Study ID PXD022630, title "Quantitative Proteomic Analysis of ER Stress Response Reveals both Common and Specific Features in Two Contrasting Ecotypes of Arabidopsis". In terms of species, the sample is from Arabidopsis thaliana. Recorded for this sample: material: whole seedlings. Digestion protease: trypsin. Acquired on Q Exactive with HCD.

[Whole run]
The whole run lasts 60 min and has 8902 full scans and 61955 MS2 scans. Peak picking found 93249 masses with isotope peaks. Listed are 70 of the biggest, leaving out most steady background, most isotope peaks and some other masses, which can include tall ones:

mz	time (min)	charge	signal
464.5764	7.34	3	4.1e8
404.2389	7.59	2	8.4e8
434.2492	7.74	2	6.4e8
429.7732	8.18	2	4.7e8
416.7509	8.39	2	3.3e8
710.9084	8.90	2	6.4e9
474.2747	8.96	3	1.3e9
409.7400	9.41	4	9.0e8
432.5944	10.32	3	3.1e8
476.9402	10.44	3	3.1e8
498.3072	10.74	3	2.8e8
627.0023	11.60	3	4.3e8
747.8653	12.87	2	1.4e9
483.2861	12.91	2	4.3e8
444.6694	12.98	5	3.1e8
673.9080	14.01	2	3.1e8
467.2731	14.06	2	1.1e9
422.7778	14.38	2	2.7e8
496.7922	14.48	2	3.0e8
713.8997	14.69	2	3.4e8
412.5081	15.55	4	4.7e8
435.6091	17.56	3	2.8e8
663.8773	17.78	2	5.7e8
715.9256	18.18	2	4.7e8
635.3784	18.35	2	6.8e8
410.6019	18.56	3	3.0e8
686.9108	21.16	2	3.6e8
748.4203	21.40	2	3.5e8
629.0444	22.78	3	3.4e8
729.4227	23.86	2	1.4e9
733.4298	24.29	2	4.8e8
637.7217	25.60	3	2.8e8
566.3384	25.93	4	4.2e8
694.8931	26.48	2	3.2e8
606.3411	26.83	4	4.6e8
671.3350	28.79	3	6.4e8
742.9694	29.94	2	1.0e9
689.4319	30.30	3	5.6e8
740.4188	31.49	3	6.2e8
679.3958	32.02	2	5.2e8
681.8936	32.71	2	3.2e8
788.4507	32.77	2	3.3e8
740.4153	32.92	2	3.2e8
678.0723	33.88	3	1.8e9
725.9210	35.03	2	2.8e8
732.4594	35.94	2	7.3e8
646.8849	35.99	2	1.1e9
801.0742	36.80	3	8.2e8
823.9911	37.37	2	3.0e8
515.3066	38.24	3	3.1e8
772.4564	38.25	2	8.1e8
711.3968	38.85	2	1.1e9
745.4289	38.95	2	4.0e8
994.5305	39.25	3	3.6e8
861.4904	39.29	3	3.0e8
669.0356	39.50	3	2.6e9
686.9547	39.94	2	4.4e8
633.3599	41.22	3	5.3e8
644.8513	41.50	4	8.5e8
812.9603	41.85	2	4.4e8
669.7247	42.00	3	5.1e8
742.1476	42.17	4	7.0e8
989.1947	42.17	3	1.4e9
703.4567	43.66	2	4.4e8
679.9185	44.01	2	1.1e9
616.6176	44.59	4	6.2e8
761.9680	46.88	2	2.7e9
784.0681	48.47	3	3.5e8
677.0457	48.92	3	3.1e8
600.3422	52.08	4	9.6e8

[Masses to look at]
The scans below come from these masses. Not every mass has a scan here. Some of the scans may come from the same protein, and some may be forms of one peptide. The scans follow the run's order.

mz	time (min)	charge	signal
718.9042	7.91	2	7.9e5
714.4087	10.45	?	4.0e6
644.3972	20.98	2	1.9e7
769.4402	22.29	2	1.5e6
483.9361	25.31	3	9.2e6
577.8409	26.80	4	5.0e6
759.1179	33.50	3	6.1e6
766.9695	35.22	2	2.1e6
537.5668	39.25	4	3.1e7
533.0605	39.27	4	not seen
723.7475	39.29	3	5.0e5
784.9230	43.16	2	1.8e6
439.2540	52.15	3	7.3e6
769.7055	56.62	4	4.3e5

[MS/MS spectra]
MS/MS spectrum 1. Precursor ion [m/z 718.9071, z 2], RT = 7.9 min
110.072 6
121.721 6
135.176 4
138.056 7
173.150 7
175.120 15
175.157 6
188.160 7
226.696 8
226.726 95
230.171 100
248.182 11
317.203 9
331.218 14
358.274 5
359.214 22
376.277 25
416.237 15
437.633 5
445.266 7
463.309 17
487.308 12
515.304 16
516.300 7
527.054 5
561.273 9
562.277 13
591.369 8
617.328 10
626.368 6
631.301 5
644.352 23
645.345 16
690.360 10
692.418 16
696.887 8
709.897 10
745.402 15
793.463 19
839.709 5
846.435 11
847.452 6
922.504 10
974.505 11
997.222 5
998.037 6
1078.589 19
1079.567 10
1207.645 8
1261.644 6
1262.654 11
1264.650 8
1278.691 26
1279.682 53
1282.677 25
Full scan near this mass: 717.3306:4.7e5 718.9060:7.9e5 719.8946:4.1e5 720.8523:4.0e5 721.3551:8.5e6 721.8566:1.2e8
Sequence: (tmt)-EGVETTQSK(tmt) (prob. 99%)
From: UDP-rhamnose/UDP-galactose transporter 3 (URGT3, Q9FIH5)
Peak identities: tag ion (230.17); y1 (376.28); b4 (644.35); b1 (359.21); y5 (793.46); y8 (1078.59); y2 (463.31); b3 (515.30); y4 (692.42); b4 13C (645.35); b5 (745.40); b2 (416.24); a1 (331.22); a3 (487.31); b7 (974.51); b6 (846.44); y6 (922.50); p-H2O++ (709.90); y3 (591.37); b3 13C (516.30); b6 13C (847.45)

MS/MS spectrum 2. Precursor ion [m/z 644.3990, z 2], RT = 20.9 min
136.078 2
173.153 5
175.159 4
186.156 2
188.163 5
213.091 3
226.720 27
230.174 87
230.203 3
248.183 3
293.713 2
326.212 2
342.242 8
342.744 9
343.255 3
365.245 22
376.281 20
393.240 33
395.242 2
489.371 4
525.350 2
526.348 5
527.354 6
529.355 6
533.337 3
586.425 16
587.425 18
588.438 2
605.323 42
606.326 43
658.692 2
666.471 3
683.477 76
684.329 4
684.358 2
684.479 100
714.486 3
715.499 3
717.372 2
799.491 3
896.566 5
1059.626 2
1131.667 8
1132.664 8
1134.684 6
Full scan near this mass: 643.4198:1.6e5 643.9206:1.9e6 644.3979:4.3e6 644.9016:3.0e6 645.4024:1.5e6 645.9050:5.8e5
Sequence: (tmt)-YPDPPLK(tmt) (prob. 99%)
From: Glutathione S-transferase DHAR1, mitochondrial (DHAR1, Q9FWR4)
Peak identities: tag ion (230.17); y4 (683.48); b3 (605.32); b1 (393.24); a1 (365.25); y1 (376.28); y3 (586.43); y4++ (342.24); y2 (489.37); Y immonium (136.08)

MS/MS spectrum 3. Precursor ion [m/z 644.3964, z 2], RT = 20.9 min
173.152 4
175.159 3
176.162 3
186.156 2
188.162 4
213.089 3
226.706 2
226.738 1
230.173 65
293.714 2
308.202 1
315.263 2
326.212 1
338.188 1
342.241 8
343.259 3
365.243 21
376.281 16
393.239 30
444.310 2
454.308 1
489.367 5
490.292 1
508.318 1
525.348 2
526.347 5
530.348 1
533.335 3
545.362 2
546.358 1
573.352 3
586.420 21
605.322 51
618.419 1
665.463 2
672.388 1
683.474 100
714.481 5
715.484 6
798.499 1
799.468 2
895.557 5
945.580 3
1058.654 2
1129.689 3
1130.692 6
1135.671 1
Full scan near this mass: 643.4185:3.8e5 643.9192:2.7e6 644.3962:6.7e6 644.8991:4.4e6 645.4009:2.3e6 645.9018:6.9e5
The same precursor as scan 2 and at about the same time. The peaks in common include scan 2's b1, b3, y1, y2, y3, y4 and y4++.
Sequence: (tmt)-YPDPPLK(tmt) (prob. 99%)
From: Glutathione S-transferase DHAR1, mitochondrial (DHAR1, Q9FWR4)
Peak identities: y4 (683.47); tag ion (230.17); b3 (605.32); b1 (393.24); y3 (586.42); a1 (365.24); y1 (376.28); y4++ (342.24); y6 (895.56); y2 (489.37); PD internal (213.09); y4-H2O (665.46); y5 (798.50); PPL internal (308.20); b2 (490.29)

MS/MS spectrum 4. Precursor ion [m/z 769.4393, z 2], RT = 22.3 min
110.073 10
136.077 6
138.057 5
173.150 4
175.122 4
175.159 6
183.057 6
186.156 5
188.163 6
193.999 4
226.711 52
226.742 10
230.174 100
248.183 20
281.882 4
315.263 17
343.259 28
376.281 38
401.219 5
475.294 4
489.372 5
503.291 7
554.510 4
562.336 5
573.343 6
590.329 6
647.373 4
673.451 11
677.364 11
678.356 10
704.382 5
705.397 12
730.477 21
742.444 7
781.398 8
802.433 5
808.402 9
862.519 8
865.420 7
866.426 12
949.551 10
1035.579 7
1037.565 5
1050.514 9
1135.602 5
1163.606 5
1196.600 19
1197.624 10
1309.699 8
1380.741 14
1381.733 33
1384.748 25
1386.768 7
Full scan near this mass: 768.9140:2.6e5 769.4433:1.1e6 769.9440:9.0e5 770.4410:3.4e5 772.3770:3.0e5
Sequence: (tmt)-IC(cam)SSMGPSIK(tmt) (prob. 99%)
From: Large ribosomal subunit protein uL1c (RPL1, Q9LY66)
Peak identities: tag ion (230.17); y1 (376.28); b1 (343.26); y5 (730.48); a1 (315.26); b4 (677.36); y4 (673.45); b4 13C (678.36); b5 (808.40); b2 (503.29); b6 (865.42); y8 (1035.58); b3 (590.33); a3 (562.34); y2 (489.37); a2 (475.29)

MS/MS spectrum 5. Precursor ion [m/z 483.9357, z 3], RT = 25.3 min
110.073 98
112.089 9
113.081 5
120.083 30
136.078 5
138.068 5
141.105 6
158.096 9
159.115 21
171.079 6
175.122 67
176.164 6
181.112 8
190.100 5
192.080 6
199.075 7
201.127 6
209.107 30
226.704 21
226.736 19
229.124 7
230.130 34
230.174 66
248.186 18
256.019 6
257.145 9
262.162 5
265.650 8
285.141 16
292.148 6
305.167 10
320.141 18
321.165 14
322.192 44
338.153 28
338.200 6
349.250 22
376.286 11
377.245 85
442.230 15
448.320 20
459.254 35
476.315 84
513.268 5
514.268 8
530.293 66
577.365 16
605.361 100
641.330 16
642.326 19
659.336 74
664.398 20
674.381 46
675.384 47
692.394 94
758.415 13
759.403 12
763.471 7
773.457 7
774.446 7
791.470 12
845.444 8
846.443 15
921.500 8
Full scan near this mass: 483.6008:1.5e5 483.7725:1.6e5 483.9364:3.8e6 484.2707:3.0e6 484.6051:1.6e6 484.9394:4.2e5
Sequence: (tmt)-FVESVEAHFR (prob. 99%)
From: Large ribosomal subunit protein uL1c (RPL1, Q9LY66)
Peak identities: b3 (605.36); H immonium (110.07); b4 (692.39); b1 (377.25); b2 (476.32); y5 (659.34); y1 (175.12); y4 (530.29); tag ion (230.17); b4-H2O (674.38); y2 (322.19); y3 (459.25); y3++ (230.13); AH internal (209.11); F immonium (120.08); EAH internal (338.15); a1 (349.25); a4 (664.40); a2 (448.32); EAH-H2O internal (320.14); HF internal (285.14); a3 (577.37); y5-H2O (641.33); y3-NH3 (442.23); y5-H2O++ (321.17); y6 (758.42); b5 (791.47); y2-NH3 (305.17); y1-NH3 (158.10); R-NH3 immonium (112.09); HF-CO internal (257.15); y7 (845.44); y4++ (265.65); AH-CO internal (181.11); a5 (763.47); VE internal (229.12); b5-H2O (773.46); VE-CO internal (201.13); y4-NH3 (513.27)

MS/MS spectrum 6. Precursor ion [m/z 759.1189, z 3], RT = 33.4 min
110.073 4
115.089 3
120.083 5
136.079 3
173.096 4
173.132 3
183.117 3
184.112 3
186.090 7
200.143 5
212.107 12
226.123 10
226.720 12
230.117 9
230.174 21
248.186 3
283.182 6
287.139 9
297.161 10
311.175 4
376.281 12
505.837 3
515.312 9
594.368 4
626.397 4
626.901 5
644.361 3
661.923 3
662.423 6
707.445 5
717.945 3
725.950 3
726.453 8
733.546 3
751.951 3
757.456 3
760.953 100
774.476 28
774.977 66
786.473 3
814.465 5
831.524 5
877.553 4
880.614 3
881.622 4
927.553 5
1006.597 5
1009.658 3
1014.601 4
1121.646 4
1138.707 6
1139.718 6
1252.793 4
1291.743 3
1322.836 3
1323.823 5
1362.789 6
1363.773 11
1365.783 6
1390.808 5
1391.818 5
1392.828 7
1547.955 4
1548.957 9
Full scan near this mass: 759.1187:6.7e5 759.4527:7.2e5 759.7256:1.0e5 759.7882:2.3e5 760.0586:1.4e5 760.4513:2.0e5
Sequence: AGTVTANIPQAIEEFK(tmt)K(tmt) (prob. 99%)
From: Large ribosomal subunit protein uL1c (RPL1, Q9LY66)
Peak identities: y9++ (774.48); tag ion (230.17); b3-H2O (212.11); y1 (376.28); PQA internal (297.16); b3 (230.12); TAN internal (287.14); y5 13C (1139.72); y5 (1138.71); F immonium (120.08); b4-H2O (311.18); y14-H2O++ (1014.60); y9 (1547.96); y6++ (626.40); y4 (1009.66); y8++ (725.95); y3 (880.61); y7 (1322.84); y2 (733.55); y7++ (661.92)

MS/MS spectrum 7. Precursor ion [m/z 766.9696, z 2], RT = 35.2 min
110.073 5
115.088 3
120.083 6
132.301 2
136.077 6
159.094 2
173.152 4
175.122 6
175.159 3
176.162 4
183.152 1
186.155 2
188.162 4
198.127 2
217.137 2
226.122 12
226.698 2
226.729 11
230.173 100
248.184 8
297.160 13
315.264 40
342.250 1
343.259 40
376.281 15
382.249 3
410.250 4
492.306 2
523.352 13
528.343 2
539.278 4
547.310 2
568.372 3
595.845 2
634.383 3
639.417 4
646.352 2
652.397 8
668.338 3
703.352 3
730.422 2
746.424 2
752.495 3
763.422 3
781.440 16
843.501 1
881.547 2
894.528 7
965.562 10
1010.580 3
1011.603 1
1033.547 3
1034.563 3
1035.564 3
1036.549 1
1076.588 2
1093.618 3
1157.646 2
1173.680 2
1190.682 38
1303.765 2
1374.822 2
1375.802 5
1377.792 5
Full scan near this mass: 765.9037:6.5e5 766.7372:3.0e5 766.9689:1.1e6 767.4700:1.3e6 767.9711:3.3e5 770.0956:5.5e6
Sequence: (tmt)-IPQAIEEFK(tmt) (prob. 99%)
From: Large ribosomal subunit protein uL1c (RPL1, Q9LY66)
Peak identities: tag ion (230.17); b1 (343.26); a1 (315.26); y8 (1190.68); y4 (781.44); y1 (376.28); y2 (523.35); PQA internal (297.16); PQ internal (226.12); y6 (965.56); y3 (652.40); y5 (894.53); F immonium (120.08); b4 (639.42); PQAI internal (410.25); y3-H2O (634.38); b3 (568.37); PQAIEE internal (668.34); y4-H2O (763.42); b5 (752.50); b7 (1010.58); y7 (1093.62); PQ-CO internal (198.13); y8++ (595.85); y7++ (547.31); y7-NH3 (1076.59); b6 (881.55); b8 (1157.65)

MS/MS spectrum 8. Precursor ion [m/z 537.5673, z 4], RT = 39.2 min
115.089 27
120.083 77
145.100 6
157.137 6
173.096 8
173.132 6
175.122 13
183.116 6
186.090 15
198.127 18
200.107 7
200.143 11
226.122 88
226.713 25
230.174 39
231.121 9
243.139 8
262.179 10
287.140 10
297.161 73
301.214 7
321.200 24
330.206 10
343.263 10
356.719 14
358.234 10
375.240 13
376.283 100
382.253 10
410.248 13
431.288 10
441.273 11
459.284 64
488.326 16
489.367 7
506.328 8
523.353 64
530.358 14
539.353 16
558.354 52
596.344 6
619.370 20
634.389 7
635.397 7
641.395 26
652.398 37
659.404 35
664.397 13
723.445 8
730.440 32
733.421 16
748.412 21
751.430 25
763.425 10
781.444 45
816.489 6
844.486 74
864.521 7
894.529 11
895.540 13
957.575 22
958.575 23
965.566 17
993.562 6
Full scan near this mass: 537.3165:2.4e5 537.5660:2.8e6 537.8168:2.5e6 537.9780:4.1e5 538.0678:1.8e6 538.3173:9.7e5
Relative to scan 7, the neutral mass is about 614.32 Da heavier. Recurring here: that scan's y1, y2, y3, y4, y5 and y6. Shifted by that mass: that scan's b1 to 957.58 (b8 here).
Sequence: (tmt)-AGTVTANIPQAIEEFK(tmt) (prob. 99%)
From: Large ribosomal subunit protein uL1c (RPL1, Q9LY66)
Peak identities: y1 (376.28); PQ internal (226.12); F immonium (120.08); b7 (844.49); PQA internal (297.16); b3 (459.28); y2 (523.35); b4 (558.35); y4 (781.44); tag ion (230.17); y3 (652.40); b5 (659.40); b6 (730.44); b5-H2O (641.40); b8 13C (958.58); b8 (957.58); PQ-CO internal (198.13); y6 (965.57); AN internal (186.09); a4 (530.36); IPQA internal (410.25); b3-H2O (441.27); y5 (894.53); TAN internal (287.14); y4-H2O (763.43); b2 (358.23); a3 (431.29); y2++ (262.18); y2-NH3 (506.33); TA internal (173.10); IE internal (243.14); b1 (301.21); QA internal (200.11); y3-H2O (634.39); a7 (816.49); TA-CO internal (145.10)

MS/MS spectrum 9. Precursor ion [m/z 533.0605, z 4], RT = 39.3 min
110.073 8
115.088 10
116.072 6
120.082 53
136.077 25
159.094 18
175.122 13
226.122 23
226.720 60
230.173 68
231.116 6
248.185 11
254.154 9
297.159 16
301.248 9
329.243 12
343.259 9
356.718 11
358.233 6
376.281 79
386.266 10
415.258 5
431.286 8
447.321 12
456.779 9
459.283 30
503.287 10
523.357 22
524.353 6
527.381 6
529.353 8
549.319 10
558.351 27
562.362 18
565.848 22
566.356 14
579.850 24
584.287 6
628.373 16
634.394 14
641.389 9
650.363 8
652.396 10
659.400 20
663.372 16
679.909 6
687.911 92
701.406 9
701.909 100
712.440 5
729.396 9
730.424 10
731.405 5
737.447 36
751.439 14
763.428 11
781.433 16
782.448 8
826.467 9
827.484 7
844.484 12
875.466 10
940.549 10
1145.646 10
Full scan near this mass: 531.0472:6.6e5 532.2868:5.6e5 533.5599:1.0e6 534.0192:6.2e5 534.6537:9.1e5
Sequence: not identified

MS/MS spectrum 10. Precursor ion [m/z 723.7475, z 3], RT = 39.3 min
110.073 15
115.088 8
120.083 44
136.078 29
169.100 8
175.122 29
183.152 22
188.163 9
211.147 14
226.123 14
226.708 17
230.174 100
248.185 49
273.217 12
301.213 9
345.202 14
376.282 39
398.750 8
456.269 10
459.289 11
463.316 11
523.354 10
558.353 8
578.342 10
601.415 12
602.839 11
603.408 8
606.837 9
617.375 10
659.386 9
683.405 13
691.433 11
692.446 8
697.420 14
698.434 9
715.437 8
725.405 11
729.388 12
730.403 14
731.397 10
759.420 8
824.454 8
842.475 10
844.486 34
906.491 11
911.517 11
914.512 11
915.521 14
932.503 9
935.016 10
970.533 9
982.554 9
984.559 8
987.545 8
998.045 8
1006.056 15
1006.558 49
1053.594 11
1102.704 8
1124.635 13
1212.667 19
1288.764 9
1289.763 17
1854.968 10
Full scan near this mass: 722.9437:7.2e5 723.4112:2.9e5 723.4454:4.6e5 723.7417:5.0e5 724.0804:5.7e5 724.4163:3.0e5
Against scan 8, the neutral mass is about 21.98 Da heavier. The peaks in common include scan 8's b1, b3, b4, b7, y1 and y2. Moved by the same mass: scan 8's y6 to 987.55.
Sequence: (tmt)-AGTVTANIPQAIEEFK(tmt) with a sodium ion in place of a proton (+21.982 Da); the site is not settled (prob. 90%)
From: Large ribosomal subunit protein uL1c (RPL1, Q9LY66)
Peak identities: tag ion (230.17); F immonium (120.08); y1 (376.28); b7 (844.49); y8 (1212.67); a1 (273.22); y14++ (906.49); b3 (459.29); y2 (523.35); y15++ (935.02); y6-NH3 (970.53); b1 (301.21); y8++ (606.84); y6 (987.55); b4 (558.35)

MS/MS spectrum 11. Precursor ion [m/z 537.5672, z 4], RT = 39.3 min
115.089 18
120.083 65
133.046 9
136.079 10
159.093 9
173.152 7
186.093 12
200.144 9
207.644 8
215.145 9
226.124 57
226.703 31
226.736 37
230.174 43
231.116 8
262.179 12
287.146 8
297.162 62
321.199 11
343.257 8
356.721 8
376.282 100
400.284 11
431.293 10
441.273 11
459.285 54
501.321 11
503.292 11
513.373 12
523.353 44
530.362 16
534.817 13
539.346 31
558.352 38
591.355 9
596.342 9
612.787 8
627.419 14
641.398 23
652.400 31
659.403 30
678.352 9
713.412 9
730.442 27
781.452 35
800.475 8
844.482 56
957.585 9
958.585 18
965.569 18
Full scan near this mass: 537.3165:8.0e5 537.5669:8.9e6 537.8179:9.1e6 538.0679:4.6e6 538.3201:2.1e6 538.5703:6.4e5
Same precursor as scan 8 and at about the same time. Recurring here: scan 8's b7, b8, y1, y2, y2++, y3, y4 and y6.
Sequence: (tmt)-AGTVTANIPQAIEEFK(tmt) (prob. 99%)
From: Large ribosomal subunit protein uL1c (RPL1, Q9LY66)
Peak identities: y1 (376.28); F immonium (120.08); PQA internal (297.16); PQ internal (226.12); b7 (844.48); b3 (459.29); y2 (523.35); tag ion (230.17); b4 (558.35); y4 (781.45); y3 (652.40); b5 (659.40); b6 (730.44); b5-H2O (641.40); y6 (965.57); a4 (530.36); y2++ (262.18); AN internal (186.09); b3-H2O (441.27); a3 (431.29); b8 (957.59)

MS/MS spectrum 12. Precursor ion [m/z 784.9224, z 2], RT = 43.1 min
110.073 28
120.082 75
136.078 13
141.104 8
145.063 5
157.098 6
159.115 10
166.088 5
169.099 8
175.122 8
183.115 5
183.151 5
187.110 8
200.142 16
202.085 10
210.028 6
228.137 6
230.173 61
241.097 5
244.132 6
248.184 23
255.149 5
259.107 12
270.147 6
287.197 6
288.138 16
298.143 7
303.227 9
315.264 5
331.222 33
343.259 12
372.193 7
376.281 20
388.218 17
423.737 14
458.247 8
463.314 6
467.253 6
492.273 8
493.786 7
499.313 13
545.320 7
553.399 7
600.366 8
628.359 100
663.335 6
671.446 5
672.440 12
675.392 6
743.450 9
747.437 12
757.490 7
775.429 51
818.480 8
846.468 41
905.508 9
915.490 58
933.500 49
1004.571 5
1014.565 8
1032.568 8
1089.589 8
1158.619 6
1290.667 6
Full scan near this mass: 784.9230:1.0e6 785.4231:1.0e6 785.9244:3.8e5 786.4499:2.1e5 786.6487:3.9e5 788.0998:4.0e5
Sequence: (tmt)-TPAEFASVGSNIF (prob. 99%)
From: Glutathione S-transferase DHAR1, mitochondrial (DHAR1, Q9FWR4)
Peak identities: b4 (628.36); F immonium (120.08); tag ion (230.17); b7-H2O (915.49); b5 (775.43); b7 (933.50); b6 (846.47); b1 (331.22); NI-CO internal (200.14); b3 (499.31); a5 (747.44); GSN internal (259.11); SN internal (202.09); SV-CO internal (159.12); a7 (905.51); a1 (303.23); PA-CO internal (141.10); PA internal (169.10); b9 (1089.59); b8 (1032.57); SV internal (187.11); a4 (600.37); b8-H2O (1014.57); a6 (818.48); PAE internal (298.14); GSNI internal (372.19); b10-H2O (1158.62); SVG internal (244.13); b11 (1290.67); VG internal (157.10); NI internal (228.14); GS internal (145.06); GSN-H2O internal (241.10); y1 (166.09); a8 (1004.57)

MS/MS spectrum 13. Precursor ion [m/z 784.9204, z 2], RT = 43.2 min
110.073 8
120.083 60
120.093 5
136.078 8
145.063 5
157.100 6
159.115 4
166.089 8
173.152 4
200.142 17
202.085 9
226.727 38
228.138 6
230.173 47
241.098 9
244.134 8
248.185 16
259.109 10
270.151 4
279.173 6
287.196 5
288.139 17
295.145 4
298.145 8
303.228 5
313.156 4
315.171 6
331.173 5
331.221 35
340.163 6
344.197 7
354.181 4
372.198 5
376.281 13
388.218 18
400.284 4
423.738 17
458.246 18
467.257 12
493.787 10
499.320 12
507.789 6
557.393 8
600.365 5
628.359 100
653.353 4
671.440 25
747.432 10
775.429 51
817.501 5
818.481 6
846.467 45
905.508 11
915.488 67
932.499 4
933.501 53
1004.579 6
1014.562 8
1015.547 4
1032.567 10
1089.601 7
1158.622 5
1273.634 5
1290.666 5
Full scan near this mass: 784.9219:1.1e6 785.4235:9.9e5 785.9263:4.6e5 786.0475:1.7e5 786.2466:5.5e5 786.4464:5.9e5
Same precursor as scan 12 and at about the same time. Shared peaks include scan 12's b4, b5, b6, b7, b8, b9, b11 and y1.
Sequence: (tmt)-TPAEFASVGSNIF (prob. 99%)
From: Glutathione S-transferase DHAR1, mitochondrial (DHAR1, Q9FWR4)
Peak identities: b4 (628.36); b7-H2O (915.49); F immonium (120.08); b7 (933.50); b5 (775.43); tag ion (230.17); b6 (846.47); b1 (331.22); NI-CO internal (200.14); b3 (499.32); a7 (905.51); a5 (747.43); GSN internal (259.11); b8 (1032.57); SN internal (202.09); GSN-H2O internal (241.10); b8-H2O (1014.56); PAE internal (298.15); SVG internal (244.13); y1 (166.09); b9 (1089.60); a8 (1004.58); SNI internal (315.17); y2 (279.17); NI internal (228.14); a6 (818.48); VG internal (157.10); GSNI internal (372.20); b10-H2O (1158.62); b11 (1290.67); b11-NH3 (1273.63); GS internal (145.06); a4 (600.37); a1 (303.23); a2 (400.28)

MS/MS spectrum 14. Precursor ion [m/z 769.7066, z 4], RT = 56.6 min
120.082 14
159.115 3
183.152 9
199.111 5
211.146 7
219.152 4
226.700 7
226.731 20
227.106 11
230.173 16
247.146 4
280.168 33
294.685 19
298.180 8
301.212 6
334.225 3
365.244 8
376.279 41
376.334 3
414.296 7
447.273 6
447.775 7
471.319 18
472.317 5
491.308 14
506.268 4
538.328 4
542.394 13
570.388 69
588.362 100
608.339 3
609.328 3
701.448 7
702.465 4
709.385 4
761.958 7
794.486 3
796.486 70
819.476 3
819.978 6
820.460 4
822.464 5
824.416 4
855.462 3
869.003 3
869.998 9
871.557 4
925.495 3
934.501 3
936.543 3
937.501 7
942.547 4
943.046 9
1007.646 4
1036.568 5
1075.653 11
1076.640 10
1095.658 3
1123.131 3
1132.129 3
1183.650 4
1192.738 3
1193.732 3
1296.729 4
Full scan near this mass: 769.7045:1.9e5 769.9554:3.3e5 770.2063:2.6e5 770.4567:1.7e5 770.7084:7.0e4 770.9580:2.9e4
Sequence: no peptide assigned

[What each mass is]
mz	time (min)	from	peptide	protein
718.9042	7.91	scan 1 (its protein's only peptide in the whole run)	(tmt)-EGVETTQSK(tmt)	URGT3 (rests on one peptide)
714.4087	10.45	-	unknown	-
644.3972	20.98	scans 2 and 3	(tmt)-YPDPPLK(tmt)	DHAR1
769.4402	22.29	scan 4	(tmt)-IC(cam)SSMGPSIK(tmt)	RPL1
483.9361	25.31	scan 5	(tmt)-FVESVEAHFR	RPL1
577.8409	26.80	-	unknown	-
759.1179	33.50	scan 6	AGTVTANIPQAIEEFK(tmt)K(tmt)	RPL1
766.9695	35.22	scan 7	(tmt)-IPQAIEEFK(tmt)	RPL1
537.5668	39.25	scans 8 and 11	(tmt)-AGTVTANIPQAIEEFK(tmt)	RPL1
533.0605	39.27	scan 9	unknown	-
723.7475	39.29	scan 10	(tmt)-AGTVTANIPQAIEEFK(tmt) plus a sodium ion in place of a proton (+21.982 Da), site not determined	RPL1
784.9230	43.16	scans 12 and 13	(tmt)-TPAEFASVGSNIF	DHAR1
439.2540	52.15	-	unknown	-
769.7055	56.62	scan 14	unknown	-

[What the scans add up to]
- Scans 2, 3, 12 and 13: 2 peptides of Glutathione S-transferase DHAR1, mitochondrial (DHAR1, Q9FWR4). These scans cover residues 84-103 of its 213 residues.
- Scans 4, 5, 6, 7, 8, 10 and 11: 5 peptides of Large ribosomal subunit protein uL1c (RPL1, Q9LY66). These scans cover residues 146-155, 250-266 and 322-331 of its 346 residues.